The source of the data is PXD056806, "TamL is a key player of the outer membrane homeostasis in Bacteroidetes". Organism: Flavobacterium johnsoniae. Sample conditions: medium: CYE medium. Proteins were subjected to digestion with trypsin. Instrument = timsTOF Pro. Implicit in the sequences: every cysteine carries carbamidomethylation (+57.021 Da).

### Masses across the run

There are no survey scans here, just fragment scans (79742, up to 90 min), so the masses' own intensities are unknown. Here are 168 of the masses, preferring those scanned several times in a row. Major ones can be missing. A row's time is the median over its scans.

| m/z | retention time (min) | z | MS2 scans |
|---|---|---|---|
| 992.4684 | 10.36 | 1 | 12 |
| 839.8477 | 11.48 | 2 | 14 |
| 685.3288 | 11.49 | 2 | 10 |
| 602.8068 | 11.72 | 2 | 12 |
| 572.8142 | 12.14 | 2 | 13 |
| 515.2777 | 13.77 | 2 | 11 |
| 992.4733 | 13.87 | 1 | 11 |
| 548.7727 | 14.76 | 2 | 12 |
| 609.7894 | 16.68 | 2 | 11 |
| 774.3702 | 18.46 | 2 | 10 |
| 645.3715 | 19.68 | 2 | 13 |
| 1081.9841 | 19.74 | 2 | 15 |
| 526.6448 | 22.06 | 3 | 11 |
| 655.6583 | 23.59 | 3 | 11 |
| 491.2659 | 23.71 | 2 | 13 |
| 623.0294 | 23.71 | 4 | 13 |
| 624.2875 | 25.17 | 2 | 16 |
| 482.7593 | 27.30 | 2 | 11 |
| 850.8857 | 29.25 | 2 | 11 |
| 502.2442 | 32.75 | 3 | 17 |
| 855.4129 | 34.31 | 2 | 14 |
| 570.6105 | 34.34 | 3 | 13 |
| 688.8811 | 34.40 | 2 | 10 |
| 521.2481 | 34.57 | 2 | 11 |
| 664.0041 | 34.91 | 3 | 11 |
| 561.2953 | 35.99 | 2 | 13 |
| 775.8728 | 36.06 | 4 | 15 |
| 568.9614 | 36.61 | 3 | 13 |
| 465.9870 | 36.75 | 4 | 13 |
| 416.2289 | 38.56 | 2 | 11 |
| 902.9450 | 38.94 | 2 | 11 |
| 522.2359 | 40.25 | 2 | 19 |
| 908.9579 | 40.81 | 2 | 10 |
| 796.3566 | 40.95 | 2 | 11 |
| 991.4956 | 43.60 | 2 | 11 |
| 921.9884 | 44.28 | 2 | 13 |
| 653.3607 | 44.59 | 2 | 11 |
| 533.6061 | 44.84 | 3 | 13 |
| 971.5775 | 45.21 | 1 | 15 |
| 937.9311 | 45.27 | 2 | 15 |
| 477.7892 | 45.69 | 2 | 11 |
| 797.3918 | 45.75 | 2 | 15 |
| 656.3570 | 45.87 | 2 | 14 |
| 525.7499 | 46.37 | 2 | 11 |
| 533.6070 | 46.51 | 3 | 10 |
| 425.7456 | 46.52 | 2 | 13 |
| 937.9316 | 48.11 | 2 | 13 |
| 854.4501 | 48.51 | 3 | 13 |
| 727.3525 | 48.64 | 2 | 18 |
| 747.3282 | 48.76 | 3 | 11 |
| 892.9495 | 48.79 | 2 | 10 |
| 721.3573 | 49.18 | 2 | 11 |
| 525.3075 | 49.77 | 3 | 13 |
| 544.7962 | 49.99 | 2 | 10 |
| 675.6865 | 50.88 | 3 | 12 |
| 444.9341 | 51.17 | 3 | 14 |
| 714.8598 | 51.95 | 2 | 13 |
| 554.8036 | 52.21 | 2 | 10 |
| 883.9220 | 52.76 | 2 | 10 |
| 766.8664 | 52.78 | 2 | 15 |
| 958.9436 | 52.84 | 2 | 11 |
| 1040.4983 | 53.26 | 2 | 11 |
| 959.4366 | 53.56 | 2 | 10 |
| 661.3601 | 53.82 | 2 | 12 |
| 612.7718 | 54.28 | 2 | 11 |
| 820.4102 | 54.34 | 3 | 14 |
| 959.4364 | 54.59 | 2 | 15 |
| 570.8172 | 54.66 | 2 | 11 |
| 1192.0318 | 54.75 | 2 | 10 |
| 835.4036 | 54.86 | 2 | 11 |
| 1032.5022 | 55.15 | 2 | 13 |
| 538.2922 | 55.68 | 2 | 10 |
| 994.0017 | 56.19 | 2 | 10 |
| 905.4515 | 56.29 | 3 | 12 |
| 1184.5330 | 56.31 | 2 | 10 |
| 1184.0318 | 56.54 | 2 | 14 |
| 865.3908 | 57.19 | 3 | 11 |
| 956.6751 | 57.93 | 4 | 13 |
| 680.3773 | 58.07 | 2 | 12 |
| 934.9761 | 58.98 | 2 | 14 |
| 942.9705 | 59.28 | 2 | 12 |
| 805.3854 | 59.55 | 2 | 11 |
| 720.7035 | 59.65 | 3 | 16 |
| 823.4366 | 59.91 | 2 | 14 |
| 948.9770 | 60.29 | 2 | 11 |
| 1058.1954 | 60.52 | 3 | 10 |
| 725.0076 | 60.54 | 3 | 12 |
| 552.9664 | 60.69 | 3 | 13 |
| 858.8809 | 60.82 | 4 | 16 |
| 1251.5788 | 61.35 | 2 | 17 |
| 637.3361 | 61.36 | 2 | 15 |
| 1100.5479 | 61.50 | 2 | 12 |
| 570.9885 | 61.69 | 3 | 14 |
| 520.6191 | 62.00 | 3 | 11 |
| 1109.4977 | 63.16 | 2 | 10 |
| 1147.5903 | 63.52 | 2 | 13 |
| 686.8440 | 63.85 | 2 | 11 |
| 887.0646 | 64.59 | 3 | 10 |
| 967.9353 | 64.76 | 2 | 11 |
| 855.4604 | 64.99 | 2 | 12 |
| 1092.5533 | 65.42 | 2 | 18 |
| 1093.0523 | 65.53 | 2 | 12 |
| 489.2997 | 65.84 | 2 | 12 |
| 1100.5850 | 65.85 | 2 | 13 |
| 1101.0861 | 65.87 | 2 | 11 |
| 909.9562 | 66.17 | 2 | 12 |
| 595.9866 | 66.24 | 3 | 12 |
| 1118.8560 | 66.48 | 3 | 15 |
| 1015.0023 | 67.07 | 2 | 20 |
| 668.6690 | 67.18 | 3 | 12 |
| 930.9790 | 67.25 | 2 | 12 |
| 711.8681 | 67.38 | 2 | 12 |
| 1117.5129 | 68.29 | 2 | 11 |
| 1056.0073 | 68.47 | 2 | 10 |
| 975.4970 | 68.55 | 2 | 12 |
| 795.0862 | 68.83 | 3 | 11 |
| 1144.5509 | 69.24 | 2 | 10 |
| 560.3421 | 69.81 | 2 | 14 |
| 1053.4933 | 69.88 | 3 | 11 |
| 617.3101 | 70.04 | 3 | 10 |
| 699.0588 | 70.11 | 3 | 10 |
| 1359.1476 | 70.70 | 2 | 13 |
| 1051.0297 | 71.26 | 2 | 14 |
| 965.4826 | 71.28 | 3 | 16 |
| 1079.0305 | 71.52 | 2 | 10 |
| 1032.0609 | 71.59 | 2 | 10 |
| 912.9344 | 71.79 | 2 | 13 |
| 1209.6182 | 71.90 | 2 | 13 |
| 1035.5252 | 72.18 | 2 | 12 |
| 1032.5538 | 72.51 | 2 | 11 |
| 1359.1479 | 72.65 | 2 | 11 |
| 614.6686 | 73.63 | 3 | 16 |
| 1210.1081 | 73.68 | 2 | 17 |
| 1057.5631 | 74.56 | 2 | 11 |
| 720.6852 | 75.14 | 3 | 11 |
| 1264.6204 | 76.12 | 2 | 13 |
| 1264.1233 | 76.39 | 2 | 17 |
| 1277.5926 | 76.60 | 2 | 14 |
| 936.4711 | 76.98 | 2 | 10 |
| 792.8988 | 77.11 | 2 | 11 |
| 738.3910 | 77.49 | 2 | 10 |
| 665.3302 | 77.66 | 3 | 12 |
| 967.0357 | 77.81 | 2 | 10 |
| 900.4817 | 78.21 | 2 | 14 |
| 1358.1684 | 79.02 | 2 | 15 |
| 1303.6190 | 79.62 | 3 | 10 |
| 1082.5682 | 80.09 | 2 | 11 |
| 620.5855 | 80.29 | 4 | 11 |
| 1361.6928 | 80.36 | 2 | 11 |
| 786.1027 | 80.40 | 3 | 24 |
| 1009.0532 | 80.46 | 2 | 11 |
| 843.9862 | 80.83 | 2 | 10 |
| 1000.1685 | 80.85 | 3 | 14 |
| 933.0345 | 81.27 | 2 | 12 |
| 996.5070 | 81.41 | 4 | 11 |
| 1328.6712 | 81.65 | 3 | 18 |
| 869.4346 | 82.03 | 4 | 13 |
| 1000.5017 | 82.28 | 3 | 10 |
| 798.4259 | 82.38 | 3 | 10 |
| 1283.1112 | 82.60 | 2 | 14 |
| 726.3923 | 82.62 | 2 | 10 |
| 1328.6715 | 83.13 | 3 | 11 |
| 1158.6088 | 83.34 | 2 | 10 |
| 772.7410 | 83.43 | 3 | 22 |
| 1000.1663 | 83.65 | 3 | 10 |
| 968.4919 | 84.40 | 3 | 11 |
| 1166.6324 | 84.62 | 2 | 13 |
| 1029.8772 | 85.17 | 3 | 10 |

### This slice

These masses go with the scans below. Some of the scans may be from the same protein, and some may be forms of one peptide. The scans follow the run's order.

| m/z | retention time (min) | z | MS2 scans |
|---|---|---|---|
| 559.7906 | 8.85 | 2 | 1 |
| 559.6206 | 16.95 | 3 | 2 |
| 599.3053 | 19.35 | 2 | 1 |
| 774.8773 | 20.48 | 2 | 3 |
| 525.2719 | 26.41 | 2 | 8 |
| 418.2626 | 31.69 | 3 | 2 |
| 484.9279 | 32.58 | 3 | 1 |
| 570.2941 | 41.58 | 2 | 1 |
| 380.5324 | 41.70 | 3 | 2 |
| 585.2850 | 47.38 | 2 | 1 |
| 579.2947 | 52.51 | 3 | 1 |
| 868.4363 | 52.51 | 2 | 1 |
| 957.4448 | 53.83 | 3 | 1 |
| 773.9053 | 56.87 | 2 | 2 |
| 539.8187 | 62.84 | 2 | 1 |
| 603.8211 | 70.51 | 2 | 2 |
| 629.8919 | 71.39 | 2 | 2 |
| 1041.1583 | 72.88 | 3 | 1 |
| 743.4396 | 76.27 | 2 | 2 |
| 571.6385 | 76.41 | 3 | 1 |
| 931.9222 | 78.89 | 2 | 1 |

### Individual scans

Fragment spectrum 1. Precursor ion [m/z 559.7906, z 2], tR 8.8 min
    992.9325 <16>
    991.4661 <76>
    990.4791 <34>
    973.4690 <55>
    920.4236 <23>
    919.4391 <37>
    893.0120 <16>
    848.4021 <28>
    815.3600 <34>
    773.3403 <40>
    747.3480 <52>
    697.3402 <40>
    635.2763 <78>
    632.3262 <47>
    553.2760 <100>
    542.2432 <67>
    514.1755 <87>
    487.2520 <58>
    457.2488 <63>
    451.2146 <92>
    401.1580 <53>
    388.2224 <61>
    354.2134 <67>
Fragment assignments: 632.3262 is y_6 | 747.3480 is y_7 | 848.4021 is y_8 | 919.4391 is y_9 | 990.4791 is y_10 | 487.2520 is b_5 | 451.2146 is b_9²⁺ | 354.2134 is b_4-H2O
Top hit: KAATDVEN(deam)AAK
ID confidence: medium

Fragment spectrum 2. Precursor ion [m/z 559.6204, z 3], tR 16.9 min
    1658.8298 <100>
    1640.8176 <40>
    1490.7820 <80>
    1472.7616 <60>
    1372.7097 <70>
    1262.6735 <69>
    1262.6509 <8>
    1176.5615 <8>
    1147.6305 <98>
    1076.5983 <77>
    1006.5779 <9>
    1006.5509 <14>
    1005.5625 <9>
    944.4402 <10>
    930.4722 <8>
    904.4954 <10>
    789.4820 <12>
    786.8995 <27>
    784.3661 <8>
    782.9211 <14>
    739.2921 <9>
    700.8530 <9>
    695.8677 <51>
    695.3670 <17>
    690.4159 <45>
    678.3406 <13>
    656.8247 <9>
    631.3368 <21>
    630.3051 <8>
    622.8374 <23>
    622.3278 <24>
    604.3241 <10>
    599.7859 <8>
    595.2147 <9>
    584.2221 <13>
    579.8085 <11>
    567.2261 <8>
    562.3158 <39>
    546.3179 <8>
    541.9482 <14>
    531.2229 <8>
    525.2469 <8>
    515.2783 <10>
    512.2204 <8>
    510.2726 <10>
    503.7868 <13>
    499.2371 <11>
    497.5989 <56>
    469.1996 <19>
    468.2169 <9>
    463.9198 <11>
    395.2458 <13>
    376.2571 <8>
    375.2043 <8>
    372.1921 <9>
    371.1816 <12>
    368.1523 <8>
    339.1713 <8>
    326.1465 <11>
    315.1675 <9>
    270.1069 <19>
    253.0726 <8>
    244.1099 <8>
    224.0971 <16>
Fragment assignments: 376.2571 is y_3 | 562.3158 is y_5 | 690.4159 is y_6 | 789.4820 is y_7 | 395.2458 is y_7²⁺ | 904.4954 is y_8 | 1005.5625 is y_9 | 1076.5983 is y_10 | 1147.6305 is y_11 | 631.3368 is y_12²⁺ | 695.3670 is y_13²⁺ | 1490.7820 is y_14 | 497.5989 is y_14³⁺ | 622.3278 is y_12-H2O²⁺ | 622.8374 is y_12-NH3²⁺ | 1372.7097 is y_13-NH3 | 1472.7616 is y_14-H2O | 270.1069 is b_3-H2O | 584.2221 is b_6-NH3 | 315.1675 is internal KDA
Top hit: DATQNAATDVKDATKK
ID confidence: high

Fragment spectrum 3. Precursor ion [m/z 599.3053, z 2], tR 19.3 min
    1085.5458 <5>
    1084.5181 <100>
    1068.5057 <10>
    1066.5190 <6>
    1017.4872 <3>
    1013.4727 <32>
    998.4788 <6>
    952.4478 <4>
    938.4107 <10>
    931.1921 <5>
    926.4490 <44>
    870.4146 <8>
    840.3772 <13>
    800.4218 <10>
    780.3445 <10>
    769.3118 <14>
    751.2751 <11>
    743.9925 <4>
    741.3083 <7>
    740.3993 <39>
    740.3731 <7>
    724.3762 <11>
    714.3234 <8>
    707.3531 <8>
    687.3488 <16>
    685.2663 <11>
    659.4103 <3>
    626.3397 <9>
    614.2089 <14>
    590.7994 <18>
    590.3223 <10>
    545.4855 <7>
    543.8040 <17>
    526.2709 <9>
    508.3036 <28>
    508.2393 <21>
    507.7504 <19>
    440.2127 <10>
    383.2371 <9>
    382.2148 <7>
Fragment assignments: 383.2371 is y_3 | 626.3397 is y_5 | 740.3731 is y_6 | 926.4490 is y_8 | 1013.4727 is y_9 | 1084.5181 is y_10 | 1066.5190 is y_10-H2O | 440.2127 is b_5-H2O | 741.3083 is b_7-NH3 | 590.7994 is precursor-NH3²⁺
Top hit: IASGENWGHVK
ID confidence: high

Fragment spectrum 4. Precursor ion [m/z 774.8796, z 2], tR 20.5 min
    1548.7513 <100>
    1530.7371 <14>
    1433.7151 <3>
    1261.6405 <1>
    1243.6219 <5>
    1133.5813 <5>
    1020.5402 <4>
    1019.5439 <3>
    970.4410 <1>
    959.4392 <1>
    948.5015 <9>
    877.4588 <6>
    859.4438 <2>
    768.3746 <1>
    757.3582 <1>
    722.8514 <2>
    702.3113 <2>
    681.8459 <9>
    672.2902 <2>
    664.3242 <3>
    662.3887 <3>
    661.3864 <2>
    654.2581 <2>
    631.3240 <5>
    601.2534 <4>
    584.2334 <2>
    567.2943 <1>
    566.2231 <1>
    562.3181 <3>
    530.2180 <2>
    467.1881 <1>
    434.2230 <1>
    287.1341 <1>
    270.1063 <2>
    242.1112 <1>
Relative to scan 2, the neutral mass is about 128.09 Da lighter. Moved by the same mass: that scan's y_5 to 434.2230 (y_4 here), y_6 to 562.3181 (y_5 here), y_7 to 661.3864 (y_6 here), y_9 to 877.4588 (y_8 here), y_10 to 948.5015 (y_9 here).
Fragment assignments: 434.2230 is y_4 | 562.3181 is y_5 | 661.3864 is y_6 | 877.4588 is y_8 | 948.5015 is y_9 | 1019.5439 is y_10 | 1133.5813 is y_11 | 567.2943 is y_11²⁺ | 1261.6405 is y_12 | 631.3240 is y_12²⁺ | 681.8459 is y_13²⁺ | 1433.7151 is y_14 | 530.2180 is b_5 | 601.2534 is b_6 | 672.2902 is b_7 | 859.4438 is y_8-H2O | 1243.6219 is y_12-H2O | 270.1063 is b_3-H2O | 584.2334 is b_6-NH3 | 1548.7513 is precursor
Top hit: DATQNAATDVKDATK
ID confidence: high

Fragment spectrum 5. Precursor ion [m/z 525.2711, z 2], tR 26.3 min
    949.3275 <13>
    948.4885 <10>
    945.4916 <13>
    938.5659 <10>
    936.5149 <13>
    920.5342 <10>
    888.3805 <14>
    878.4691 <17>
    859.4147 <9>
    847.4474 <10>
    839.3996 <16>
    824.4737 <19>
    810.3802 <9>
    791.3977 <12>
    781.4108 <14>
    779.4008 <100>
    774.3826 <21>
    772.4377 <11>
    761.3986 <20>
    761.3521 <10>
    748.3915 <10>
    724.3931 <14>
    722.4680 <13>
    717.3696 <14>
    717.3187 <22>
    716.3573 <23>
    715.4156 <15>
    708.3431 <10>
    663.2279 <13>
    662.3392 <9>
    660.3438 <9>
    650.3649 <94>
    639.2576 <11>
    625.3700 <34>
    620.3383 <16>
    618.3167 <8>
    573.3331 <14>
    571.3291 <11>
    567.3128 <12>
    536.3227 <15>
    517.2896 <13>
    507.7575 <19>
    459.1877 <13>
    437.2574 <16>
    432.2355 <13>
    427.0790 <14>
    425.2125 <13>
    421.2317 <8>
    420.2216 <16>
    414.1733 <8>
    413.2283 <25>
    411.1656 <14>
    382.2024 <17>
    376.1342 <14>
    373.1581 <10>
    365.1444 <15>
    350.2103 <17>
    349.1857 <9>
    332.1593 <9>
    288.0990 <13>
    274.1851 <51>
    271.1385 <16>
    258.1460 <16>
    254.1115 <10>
Fragment assignments: 274.1851 is y_2 | 437.2574 is y_3 | 536.3227 is y_4 | 650.3649 is y_5 | 779.4008 is y_6 | 878.4691 is y_7 | 271.1385 is b_3 | 420.2216 is y_3-NH3 | 761.3986 is y_6-H2O | 254.1115 is b_3-NH3
Top hit: NGVENVYVR
ID confidence: high

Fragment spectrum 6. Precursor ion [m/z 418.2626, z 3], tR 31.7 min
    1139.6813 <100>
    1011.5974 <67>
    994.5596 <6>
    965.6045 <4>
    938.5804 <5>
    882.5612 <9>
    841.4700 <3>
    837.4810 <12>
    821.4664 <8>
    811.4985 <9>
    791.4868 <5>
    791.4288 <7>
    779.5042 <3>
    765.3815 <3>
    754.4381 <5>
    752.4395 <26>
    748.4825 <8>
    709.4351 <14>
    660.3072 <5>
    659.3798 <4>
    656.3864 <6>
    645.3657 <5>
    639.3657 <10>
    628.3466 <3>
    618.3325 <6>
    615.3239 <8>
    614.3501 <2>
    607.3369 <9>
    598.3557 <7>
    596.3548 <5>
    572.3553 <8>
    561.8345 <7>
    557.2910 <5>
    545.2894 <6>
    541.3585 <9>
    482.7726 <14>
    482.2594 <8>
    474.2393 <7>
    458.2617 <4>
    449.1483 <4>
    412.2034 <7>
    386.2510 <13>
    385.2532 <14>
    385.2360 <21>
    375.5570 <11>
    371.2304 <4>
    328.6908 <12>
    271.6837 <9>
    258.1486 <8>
Fragment assignments: 385.2532 is y_3 | 541.3585 is y_4 | 656.3864 is y_5 | 328.6908 is y_5²⁺ | 385.2360 is y_6²⁺ | 882.5612 is y_7 | 1011.5974 is y_8 | 1139.6813 is y_9 | 371.2304 is b_3 | 639.3657 is y_5-NH3 | 752.4395 is y_6-NH3 | 994.5596 is y_8-NH3 | 561.8345 is y_9-NH3²⁺
Top hit: IKELLDRPIR
ID confidence: high

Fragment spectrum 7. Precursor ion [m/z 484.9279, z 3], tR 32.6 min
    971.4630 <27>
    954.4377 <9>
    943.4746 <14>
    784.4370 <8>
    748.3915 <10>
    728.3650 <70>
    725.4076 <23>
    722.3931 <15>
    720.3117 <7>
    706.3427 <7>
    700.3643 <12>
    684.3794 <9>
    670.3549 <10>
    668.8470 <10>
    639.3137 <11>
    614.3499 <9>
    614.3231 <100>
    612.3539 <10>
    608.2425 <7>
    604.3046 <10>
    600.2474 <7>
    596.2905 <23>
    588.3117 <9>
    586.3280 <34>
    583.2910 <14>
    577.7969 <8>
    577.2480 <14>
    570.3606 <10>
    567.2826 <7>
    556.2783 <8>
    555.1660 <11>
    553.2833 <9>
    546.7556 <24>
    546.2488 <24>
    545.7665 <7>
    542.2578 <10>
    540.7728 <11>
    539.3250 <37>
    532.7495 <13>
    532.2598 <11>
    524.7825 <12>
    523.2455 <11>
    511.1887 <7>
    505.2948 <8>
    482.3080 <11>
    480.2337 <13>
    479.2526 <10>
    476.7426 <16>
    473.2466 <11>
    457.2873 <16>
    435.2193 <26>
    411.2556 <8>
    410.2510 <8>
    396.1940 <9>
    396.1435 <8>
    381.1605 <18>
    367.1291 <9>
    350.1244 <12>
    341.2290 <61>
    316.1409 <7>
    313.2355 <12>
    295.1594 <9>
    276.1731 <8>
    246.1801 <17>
Fragment assignments: 246.1801 is y_2 | 482.3080 is y_4 | 539.3250 is y_5 | 725.4076 is y_6 | 341.2290 is b_3 | 614.3231 is b_6 | 728.3650 is b_7 | 971.4630 is b_9 | 604.3046 is b_11²⁺ | 583.2910 is y_11-H2O²⁺ | 410.2510 is b_4-H2O | 954.4377 is b_9-NH3 | 545.7665 is b_10-H2O²⁺ | 546.2488 is b_10-NH3²⁺ | 313.2355 is a_3 | 586.3280 is a_6 | 943.4746 is a_9 | 479.2526 is precursor-NH3³⁺ | 480.2337 is internal WGHV | 546.7556 is b_10-NH3²⁺ isotope
Top hit: RIASGENWGHVKV
ID confidence: high

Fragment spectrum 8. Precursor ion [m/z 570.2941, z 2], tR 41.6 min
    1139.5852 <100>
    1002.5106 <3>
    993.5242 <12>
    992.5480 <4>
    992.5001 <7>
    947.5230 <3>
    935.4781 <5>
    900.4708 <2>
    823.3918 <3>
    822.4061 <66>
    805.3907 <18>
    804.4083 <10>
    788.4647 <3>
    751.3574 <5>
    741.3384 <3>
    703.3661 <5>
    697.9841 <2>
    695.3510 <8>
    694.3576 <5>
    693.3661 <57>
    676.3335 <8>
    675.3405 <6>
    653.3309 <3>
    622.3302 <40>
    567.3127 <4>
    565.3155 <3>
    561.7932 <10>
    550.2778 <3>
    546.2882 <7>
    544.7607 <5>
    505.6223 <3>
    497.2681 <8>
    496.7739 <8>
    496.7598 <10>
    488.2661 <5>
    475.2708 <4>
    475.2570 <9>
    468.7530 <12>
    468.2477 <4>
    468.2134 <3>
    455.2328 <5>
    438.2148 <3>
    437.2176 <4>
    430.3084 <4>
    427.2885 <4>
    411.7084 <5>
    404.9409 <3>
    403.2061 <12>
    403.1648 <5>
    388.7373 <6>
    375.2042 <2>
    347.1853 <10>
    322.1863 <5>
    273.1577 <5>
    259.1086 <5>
Fragment assignments: 693.3661 is y_5 | 347.1853 is y_5²⁺ | 822.4061 is y_6 | 411.7084 is y_6²⁺ | 935.4781 is y_7 | 468.2477 is y_7²⁺ | 992.5001 is y_8 | 496.7598 is y_8²⁺ | 675.3405 is y_5-H2O | 676.3335 is y_5-NH3 | 804.4083 is y_6-H2O | 805.3907 is y_6-NH3 | 1139.5852 is precursor
Top hit: FGIENFREK
ID confidence: fairly high

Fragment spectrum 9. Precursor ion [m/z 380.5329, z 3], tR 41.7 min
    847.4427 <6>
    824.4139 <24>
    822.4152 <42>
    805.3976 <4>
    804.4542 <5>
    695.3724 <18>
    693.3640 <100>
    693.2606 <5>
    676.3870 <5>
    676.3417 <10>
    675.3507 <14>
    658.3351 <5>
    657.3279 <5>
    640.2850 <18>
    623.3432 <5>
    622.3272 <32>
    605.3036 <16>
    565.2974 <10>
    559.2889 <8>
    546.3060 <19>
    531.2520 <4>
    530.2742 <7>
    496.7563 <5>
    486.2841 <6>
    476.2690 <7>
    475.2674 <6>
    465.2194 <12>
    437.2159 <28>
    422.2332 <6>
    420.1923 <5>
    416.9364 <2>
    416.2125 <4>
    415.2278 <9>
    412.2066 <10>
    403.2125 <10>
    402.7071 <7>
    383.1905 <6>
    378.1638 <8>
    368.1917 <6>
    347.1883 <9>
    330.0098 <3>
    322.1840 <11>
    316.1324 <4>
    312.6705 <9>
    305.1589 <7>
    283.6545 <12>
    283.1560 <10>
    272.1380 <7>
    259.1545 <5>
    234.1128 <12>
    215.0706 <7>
The same neutral mass as scan 8, at another charge and at about the same time. Shared peaks include scan 8's y_5, y_5²⁺, y_6 and y_8²⁺.
Fragment assignments: 693.3640 is y_5 | 347.1883 is y_5²⁺ | 822.4152 is y_6 | 496.7563 is y_8²⁺ | 415.2278 is y_3-NH3 | 675.3507 is y_5-H2O | 676.3417 is y_5-NH3 | 805.3976 is y_6-NH3 | 402.7071 is y_6-H2O²⁺
Top hit: FGIENFREK
ID confidence: fairly high

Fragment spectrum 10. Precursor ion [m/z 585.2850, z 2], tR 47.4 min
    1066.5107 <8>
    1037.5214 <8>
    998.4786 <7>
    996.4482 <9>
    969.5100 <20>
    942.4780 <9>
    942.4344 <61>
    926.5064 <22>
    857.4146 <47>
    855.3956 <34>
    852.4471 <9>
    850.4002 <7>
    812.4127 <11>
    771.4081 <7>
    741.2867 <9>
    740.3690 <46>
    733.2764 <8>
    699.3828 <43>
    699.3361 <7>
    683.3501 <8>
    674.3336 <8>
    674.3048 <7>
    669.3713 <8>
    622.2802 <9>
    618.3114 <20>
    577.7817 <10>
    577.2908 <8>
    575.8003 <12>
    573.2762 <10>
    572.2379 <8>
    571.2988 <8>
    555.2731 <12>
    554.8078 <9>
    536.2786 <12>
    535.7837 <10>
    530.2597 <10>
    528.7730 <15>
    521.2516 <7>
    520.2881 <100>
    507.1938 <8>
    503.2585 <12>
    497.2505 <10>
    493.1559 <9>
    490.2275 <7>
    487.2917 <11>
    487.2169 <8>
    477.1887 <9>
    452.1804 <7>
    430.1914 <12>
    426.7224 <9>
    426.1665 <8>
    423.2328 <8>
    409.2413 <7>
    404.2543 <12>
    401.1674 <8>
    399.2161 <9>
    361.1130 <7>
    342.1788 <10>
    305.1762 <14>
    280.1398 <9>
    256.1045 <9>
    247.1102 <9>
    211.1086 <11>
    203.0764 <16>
Fragment assignments: 423.2328 is y_3 | 520.2881 is y_4 | 683.3501 is y_5 | 342.1788 is y_5²⁺ | 740.3690 is y_6 | 855.3956 is y_7 | 942.4344 is y_8 | 430.1914 is b_5 | 487.2169 is b_6 | 503.2585 is y_4-NH3 | 1037.5214 is y_9-H2O
Top hit: GGLSDGYPTFR
ID confidence: high

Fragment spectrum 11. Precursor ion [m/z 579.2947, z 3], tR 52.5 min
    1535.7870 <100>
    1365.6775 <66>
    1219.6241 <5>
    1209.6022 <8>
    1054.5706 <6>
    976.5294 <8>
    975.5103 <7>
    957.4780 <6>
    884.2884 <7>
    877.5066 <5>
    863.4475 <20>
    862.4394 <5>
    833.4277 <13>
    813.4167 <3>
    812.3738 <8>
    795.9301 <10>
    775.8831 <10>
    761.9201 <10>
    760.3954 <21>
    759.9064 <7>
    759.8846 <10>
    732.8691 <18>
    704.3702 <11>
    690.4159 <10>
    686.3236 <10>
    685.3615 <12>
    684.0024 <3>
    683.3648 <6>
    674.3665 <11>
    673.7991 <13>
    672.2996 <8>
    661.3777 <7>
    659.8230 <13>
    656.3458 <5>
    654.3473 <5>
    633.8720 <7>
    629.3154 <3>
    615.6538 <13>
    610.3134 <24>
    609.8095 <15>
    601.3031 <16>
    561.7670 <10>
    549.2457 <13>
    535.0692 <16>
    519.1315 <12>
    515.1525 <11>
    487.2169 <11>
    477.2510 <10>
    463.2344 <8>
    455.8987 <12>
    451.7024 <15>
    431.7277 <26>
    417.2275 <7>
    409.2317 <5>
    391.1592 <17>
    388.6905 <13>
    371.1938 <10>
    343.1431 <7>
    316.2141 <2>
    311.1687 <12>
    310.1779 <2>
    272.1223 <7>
Fragment assignments: 310.1779 is y_2 | 654.3473 is y_6 | 862.4394 is y_8 | 431.7277 is y_8²⁺ | 975.5103 is y_9 | 609.8095 is y_11²⁺ | 1365.6775 is y_12 | 732.8691 is y_13²⁺ | 1535.7870 is y_14 | 272.1223 is b_3 | 371.1938 is b_4 | 601.3031 is y_11-NH3²⁺ | 759.8846 is y_14-NH3²⁺ | 561.7670 is b_11-NH3²⁺ | 391.1592 is internal FNE
Top hit: AEAVFNEIHAGTSVYK
ID confidence: high

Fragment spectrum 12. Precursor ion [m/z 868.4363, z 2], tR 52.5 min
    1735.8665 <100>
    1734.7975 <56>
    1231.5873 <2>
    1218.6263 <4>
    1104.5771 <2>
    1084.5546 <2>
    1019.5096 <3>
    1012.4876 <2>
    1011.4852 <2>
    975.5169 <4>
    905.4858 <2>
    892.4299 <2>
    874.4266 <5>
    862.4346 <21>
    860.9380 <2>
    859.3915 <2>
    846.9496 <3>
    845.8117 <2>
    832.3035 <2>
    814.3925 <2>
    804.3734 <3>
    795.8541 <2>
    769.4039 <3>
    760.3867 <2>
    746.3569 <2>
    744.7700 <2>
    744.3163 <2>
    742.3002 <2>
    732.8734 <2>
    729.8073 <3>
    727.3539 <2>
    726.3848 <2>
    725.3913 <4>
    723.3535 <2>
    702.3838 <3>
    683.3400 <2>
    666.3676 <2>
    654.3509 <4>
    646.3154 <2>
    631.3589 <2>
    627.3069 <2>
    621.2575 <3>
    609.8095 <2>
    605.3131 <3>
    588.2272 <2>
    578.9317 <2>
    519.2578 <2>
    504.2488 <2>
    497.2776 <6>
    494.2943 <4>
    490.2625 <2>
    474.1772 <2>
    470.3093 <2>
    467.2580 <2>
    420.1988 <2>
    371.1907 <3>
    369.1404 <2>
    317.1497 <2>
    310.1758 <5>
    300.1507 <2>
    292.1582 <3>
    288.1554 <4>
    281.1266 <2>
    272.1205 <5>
The same neutral mass as scan 11, at another charge and at about the same time. Shared peaks include that scan's b_3, b_4, y_2, y_6, y_8, y_9, y_11²⁺ and y_13²⁺.
Fragment assignments: 310.1758 is y_2 | 654.3509 is y_6 | 725.3913 is y_7 | 862.4346 is y_8 | 975.5169 is y_9 | 1104.5771 is y_10 | 1218.6263 is y_11 | 609.8095 is y_11²⁺ | 683.3400 is y_12²⁺ | 732.8734 is y_13²⁺ | 272.1205 is b_3 | 371.1907 is b_4 | 874.4266 is b_8 | 1011.4852 is b_9 | 744.3163 is b_7-NH3 | 1735.8665 is precursor | 1012.4876 is b_9 isotope
Top hit: AEAVFNEIHAGTSVYK
ID confidence: high

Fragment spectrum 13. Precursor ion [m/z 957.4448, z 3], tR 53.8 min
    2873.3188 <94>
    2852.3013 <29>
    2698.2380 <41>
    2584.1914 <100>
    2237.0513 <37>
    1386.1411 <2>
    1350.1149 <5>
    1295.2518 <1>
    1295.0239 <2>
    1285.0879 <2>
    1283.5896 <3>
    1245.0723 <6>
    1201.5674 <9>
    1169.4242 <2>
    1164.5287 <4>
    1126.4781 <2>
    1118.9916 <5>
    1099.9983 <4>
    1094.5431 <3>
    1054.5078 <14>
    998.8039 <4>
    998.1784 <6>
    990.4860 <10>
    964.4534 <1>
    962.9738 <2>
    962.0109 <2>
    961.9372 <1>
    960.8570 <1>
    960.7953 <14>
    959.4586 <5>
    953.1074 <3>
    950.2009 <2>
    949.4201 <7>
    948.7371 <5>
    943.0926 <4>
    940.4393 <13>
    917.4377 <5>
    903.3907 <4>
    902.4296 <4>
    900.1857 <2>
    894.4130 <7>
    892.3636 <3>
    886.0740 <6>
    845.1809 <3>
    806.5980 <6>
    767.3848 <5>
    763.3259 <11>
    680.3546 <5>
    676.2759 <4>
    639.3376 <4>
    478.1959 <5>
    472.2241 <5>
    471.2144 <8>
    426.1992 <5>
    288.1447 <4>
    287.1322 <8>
Fragment assignments: 639.3376 is y_5 | 767.3848 is y_6 | 680.3546 is y_12²⁺ | 940.4393 is y_17²⁺ | 1054.5078 is y_19²⁺ | 2237.0513 is y_20 | 2584.1914 is y_23 | 2698.2380 is y_24 | 287.1322 is b_3 | 471.2144 is b_5 | 763.3259 is b_7 | 892.3636 is b_8 | 1283.5896 is y_23-H2O²⁺ | 1164.5287 is b_22-NH3²⁺
Top hit: TANPSYEEVCTGTTGHAEVVQITYDK
ID confidence: fairly high

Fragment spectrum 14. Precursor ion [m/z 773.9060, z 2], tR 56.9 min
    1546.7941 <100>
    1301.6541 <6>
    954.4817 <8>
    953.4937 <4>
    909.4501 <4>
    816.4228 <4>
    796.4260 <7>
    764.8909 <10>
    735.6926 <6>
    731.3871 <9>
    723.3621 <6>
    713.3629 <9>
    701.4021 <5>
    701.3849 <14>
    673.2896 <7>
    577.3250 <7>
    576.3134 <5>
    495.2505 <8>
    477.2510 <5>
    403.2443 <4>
Fragment assignments: 701.4021 is y_6 | 816.4228 is y_7 | 953.4937 is y_8 | 477.2510 is y_8²⁺ | 495.2505 is b_4 | 731.3871 is b_6 | 576.3134 is b_5-H2O | 713.3629 is b_6-H2O | 764.8909 is precursor-H2O²⁺
Top hit: VFFTVHDPTTLNR
ID confidence: fairly high

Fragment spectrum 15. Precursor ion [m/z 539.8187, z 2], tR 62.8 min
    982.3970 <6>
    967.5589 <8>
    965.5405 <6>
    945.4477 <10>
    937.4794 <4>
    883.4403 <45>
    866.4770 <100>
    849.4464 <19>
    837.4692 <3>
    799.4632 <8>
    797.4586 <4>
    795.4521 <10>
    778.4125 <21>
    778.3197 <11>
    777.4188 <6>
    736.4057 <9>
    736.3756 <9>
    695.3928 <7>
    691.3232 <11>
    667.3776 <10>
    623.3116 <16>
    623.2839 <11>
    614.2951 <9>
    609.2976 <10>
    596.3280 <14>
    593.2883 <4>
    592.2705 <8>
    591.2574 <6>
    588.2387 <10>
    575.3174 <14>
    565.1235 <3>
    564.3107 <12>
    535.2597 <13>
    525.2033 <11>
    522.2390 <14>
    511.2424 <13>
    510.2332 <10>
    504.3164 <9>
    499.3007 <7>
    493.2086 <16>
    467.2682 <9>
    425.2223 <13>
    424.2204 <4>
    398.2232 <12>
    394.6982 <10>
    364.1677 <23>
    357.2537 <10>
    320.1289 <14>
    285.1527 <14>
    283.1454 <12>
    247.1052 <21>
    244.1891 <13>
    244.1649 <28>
Fragment assignments: 244.1649 is y_2 | 357.2537 is y_3 | 504.3164 is y_4 | 667.3776 is y_5 | 398.2232 is y_6²⁺ | 866.4770 is y_7 | 965.5405 is y_8 | 575.3174 is b_5 | 778.4125 is y_6-NH3 | 849.4464 is y_7-NH3 | 425.2223 is y_7-NH3²⁺ | 424.2204 is internal YFI | 510.2332 is internal AQYF
Top hit: LVAQYFIPK
ID confidence: high

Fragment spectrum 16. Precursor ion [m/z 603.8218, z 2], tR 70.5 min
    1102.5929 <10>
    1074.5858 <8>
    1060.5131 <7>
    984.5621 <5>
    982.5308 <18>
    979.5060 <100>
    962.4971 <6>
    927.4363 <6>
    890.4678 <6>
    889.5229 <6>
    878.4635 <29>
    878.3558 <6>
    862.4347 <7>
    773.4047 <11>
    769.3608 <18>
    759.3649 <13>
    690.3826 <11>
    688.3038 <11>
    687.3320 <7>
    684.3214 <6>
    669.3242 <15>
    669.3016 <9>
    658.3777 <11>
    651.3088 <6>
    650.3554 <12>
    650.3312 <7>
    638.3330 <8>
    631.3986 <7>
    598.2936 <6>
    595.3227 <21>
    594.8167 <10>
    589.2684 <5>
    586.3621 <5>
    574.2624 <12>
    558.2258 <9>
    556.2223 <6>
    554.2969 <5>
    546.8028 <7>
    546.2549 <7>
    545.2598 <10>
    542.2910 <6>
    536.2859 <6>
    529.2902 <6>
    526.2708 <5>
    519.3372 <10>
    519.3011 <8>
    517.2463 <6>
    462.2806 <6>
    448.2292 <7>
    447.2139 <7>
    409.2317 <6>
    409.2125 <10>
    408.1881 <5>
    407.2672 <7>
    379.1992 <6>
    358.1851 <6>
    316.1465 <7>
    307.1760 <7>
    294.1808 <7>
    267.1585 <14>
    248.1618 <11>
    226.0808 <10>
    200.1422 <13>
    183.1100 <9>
Fragment assignments: 294.1808 is y_2 | 407.2672 is y_3 | 650.3554 is y_5 | 878.4635 is y_7 | 979.5060 is y_8 | 546.8028 is y_9²⁺ | 1060.5131 is b_9 | 962.4971 is y_8-NH3 | 1074.5858 is y_9-H2O | 200.1422 is a_2 | 594.8167 is precursor-H2O²⁺
Top hit: NITDINEIFK
ID confidence: high

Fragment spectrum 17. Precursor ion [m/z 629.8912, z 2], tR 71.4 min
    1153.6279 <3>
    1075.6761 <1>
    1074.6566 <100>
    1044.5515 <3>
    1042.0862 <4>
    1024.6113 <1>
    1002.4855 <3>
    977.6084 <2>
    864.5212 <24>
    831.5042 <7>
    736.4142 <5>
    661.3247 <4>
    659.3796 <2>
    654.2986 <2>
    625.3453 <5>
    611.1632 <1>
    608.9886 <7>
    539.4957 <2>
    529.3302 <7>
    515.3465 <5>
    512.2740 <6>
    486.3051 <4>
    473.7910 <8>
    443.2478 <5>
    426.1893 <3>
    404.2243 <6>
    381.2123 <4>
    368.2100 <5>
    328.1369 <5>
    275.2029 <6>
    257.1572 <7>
Fragment assignments: 275.2029 is y_2 | 864.5212 is y_7 | 977.6084 is y_8 | 1074.6566 is y_9 | 443.2478 is internal ETVL
Top hit: AIPLFETVLKK
ID confidence: fairly high

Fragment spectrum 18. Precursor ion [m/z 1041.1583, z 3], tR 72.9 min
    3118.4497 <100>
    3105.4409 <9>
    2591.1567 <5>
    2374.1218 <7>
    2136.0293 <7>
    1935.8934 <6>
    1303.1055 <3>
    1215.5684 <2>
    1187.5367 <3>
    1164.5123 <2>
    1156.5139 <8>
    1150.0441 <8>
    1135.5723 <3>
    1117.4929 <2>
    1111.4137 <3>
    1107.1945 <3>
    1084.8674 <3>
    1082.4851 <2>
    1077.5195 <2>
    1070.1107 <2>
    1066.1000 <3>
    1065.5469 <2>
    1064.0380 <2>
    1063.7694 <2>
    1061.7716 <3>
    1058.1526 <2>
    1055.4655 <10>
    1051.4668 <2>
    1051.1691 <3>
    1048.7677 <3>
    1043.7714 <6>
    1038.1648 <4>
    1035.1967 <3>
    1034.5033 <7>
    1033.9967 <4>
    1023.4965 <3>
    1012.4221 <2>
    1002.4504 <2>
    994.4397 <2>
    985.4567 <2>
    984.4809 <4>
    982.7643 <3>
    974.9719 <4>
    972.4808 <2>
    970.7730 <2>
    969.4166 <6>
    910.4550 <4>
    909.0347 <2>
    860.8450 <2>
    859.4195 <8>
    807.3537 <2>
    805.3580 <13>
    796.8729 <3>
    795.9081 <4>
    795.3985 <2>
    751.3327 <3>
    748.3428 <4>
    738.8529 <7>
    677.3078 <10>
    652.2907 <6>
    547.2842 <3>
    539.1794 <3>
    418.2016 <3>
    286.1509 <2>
Fragment assignments: 418.2016 is y_3 | 677.3078 is y_5 | 748.3428 is y_6 | 805.3580 is y_7 | 1055.4655 is y_9 | 1156.5139 is y_10 | 652.2907 is y_11²⁺ | 1135.5723 is b_9 | 859.4195 is b_14²⁺ | 1033.9967 is b_17²⁺ | 1077.5195 is b_18²⁺ | 2374.1218 is b_20 | 1303.1055 is b_22²⁺ | 286.1509 is y_2-NH3 | 974.9719 is b_16-NH3²⁺ | 2136.0293 is b_18-H2O | 1150.0441 is b_19-H2O²⁺ | 1034.5033 is b_17²⁺ isotope
Top hit: IVFYNRPMNPENIETFTSYGACVDQR
ID confidence: fairly high

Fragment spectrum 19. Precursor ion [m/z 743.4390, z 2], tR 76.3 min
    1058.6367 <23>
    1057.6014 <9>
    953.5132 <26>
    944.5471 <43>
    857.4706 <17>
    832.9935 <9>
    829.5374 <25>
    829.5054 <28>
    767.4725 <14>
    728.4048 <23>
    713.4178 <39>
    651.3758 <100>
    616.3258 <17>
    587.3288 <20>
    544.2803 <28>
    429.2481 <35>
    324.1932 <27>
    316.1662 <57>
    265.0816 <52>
Fragment assignments: 829.5054 is y_8 | 944.5471 is y_9 | 1057.6014 is y_10 | 651.3758 is y_12²⁺ | 316.1662 is b_3 | 429.2481 is b_4 | 728.4048 is b_7
Top hit: AIMIIDALGALKEK
ID confidence: fairly high

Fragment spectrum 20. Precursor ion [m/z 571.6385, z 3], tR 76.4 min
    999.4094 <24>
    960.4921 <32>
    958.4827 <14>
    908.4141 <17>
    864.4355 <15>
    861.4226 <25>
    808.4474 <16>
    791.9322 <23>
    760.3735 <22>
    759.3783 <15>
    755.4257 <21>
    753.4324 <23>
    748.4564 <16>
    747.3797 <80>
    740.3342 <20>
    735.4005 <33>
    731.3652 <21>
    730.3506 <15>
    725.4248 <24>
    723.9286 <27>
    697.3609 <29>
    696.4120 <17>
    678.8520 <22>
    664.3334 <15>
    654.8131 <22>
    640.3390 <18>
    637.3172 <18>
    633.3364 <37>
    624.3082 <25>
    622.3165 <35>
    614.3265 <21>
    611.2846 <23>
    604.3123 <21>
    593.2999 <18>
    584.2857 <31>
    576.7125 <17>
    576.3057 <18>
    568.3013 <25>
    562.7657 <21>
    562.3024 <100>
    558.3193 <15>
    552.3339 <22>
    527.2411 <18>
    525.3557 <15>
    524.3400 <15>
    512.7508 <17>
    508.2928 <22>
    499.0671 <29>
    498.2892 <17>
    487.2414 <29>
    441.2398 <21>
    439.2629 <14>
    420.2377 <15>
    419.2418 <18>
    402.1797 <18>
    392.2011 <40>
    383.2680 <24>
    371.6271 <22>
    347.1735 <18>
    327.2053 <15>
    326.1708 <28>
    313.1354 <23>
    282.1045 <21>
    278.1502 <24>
Fragment assignments: 278.1502 is y_2 | 392.2011 is y_3 | 562.3024 is y_5 | 633.3364 is y_6 | 747.3797 is y_7 | 861.4226 is y_8 | 960.4921 is y_9 | 527.2411 is b_5 | 640.3390 is b_6 | 730.3506 is y_7-NH3 | 282.1045 is b_3-NH3 | 622.3165 is b_6-H2O | 735.4005 is b_7-H2O | 326.1708 is internal PID | 552.3339 is internal PIDIL
Top hit: NSPIDILVNNAGINMK
ID confidence: high

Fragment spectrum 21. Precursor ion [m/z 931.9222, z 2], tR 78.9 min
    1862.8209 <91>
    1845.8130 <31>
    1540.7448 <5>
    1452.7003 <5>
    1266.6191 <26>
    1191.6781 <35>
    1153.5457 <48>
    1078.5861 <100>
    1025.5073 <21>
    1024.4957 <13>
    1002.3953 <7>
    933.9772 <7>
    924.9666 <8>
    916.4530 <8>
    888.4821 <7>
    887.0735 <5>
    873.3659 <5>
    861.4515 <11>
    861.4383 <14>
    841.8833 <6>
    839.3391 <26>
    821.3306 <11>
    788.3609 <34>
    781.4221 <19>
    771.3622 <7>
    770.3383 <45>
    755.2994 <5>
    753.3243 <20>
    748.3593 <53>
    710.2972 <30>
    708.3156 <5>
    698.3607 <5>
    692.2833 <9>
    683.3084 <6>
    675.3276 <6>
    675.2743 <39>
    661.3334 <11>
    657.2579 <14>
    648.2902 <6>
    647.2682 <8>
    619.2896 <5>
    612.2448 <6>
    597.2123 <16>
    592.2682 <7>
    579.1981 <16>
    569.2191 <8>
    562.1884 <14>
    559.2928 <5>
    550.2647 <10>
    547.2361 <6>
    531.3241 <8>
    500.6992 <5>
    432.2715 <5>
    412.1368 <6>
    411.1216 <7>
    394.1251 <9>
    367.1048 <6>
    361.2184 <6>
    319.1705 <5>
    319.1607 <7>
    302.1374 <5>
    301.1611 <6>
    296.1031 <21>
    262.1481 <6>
Fragment assignments: 262.1481 is y_2 | 319.1705 is y_3 | 661.3334 is y_6 | 748.3593 is y_7 | 861.4383 is y_8 | 1024.4957 is y_9 | 1153.5457 is y_10 | 1266.6191 is y_11 | 1452.7003 is y_12 | 597.2123 is b_4 | 710.2972 is b_5 | 839.3391 is b_6 | 1002.3953 is b_7 | 301.1611 is y_3-H2O | 579.1981 is b_4-H2O | 692.2833 is b_5-H2O | 821.3306 is b_6-H2O | 296.1031 is a_2 | 569.2191 is a_4 | 1862.8209 is precursor | 550.2647 is internal YSWL
Top hit: CYSWLEYLSNDIGSR
ID confidence: high

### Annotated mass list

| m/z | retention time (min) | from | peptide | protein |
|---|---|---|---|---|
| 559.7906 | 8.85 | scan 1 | KAATDVEN(deam)AAK (uncertain) | Late embryogenesis abundant protein (A0A1M6RQP1), if the peptide is right |
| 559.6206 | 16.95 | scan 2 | DATQNAATDVKDATKK | Late embryogenesis abundant protein (A0A1M6RQP1) |
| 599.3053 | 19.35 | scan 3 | IASGENWGHVK | HNH endonuclease (A0A1M5IQ62) |
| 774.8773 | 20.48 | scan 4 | DATQNAATDVKDATK | Late embryogenesis abundant protein (A0A1M6RQP1) |
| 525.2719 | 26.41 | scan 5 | NGVENVYVR | PIN domain-containing protein (A5FDQ3) |
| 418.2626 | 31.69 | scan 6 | IKELLDRPIR | ATPase/kinase involved in NAD metabolism-like protein (A5FJJ4) |
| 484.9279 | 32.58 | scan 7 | RIASGENWGHVKV | HNH endonuclease (A0A1M5IQ62) |
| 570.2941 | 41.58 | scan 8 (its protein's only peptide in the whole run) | FGIENFREK | Glycosyl transferase family 1 domain-containing protein (A0A1J7CU65) (rests on one peptide) |
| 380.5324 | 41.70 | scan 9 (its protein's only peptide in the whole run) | FGIENFREK | Glycosyl transferase family 1 domain-containing protein (A0A1J7CU65) (rests on one peptide) |
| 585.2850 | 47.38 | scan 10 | GGLSDGYPTFR | HNH endonuclease (A0A1M5IQ62) |
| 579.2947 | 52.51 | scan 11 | AEAVFNEIHAGTSVYK | Tetratricopeptide repeat protein (A5FKG7) |
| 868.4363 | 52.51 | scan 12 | AEAVFNEIHAGTSVYK | Tetratricopeptide repeat protein (A5FKG7) |
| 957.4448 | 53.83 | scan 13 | TANPSYEEVCTGTTGHAEVVQITYDK | msrA |
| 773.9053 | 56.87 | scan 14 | VFFTVHDPTTLNR | msrA |
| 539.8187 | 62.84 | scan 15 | LVAQYFIPK | HNH endonuclease (A0A1M5IQ62) |
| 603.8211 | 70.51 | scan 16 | NITDINEIFK | msrA |
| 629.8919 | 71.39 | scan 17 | AIPLFETVLKK | Tetratricopeptide repeat protein (A5FKG7) |
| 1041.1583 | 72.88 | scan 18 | IVFYNRPMNPENIETFTSYGACVDQR | Carboxypeptidase Q (A5FE42) |
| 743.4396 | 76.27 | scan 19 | AIMIIDALGALKEK | ATPase/kinase involved in NAD metabolism-like protein (A5FJJ4) |
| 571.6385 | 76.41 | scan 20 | NSPIDILVNNAGINMK | NAD(P)-dependent dehydrogenase, short-chain alcohol dehydrogenase family (A0A1M5W1U9) |
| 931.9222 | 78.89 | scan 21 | CYSWLEYLSNDIGSR | Carboxypeptidase Q (A5FE42) |

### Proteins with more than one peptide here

- Scans 2 and 4: 2 peptides of Late embryogenesis abundant protein (SAMN05444388_101126, A0A1M6RQP1). These scans cover residues 66-81 of its 132 residues. Scan 1 may belong here too.
- Scans 3, 7, 10 and 15: 4 peptides of HNH endonuclease (SAMN05444388_102204, A0A1M5IQ62). These scans cover residues 48-58, 77-85 and 182-194 of its 194 residues.
- Scans 6 and 19: 2 peptides of ATPase/kinase involved in NAD metabolism-like protein (Fjoh_1586, A5FJJ4). These scans cover residues 176-189 and 558-567 of its 704 residues.
- Scans 11, 12 and 17: 2 peptides of Tetratricopeptide repeat protein (Fjoh_1276, A5FKG7). These scans cover residues 147-157 and 180-195 of its 240 residues.
- Scans 13, 14 and 16: 3 peptides of Peptide methionine sulfoxide reductase MsrA (msrA, A5FNB2). These scans cover residues 60-108 of its 201 residues.
- Scans 18 and 21: 2 peptides of Carboxypeptidase Q (Fjoh_3518, A5FE42). These scans cover residues 40-54 and 150-175 of its 463 residues.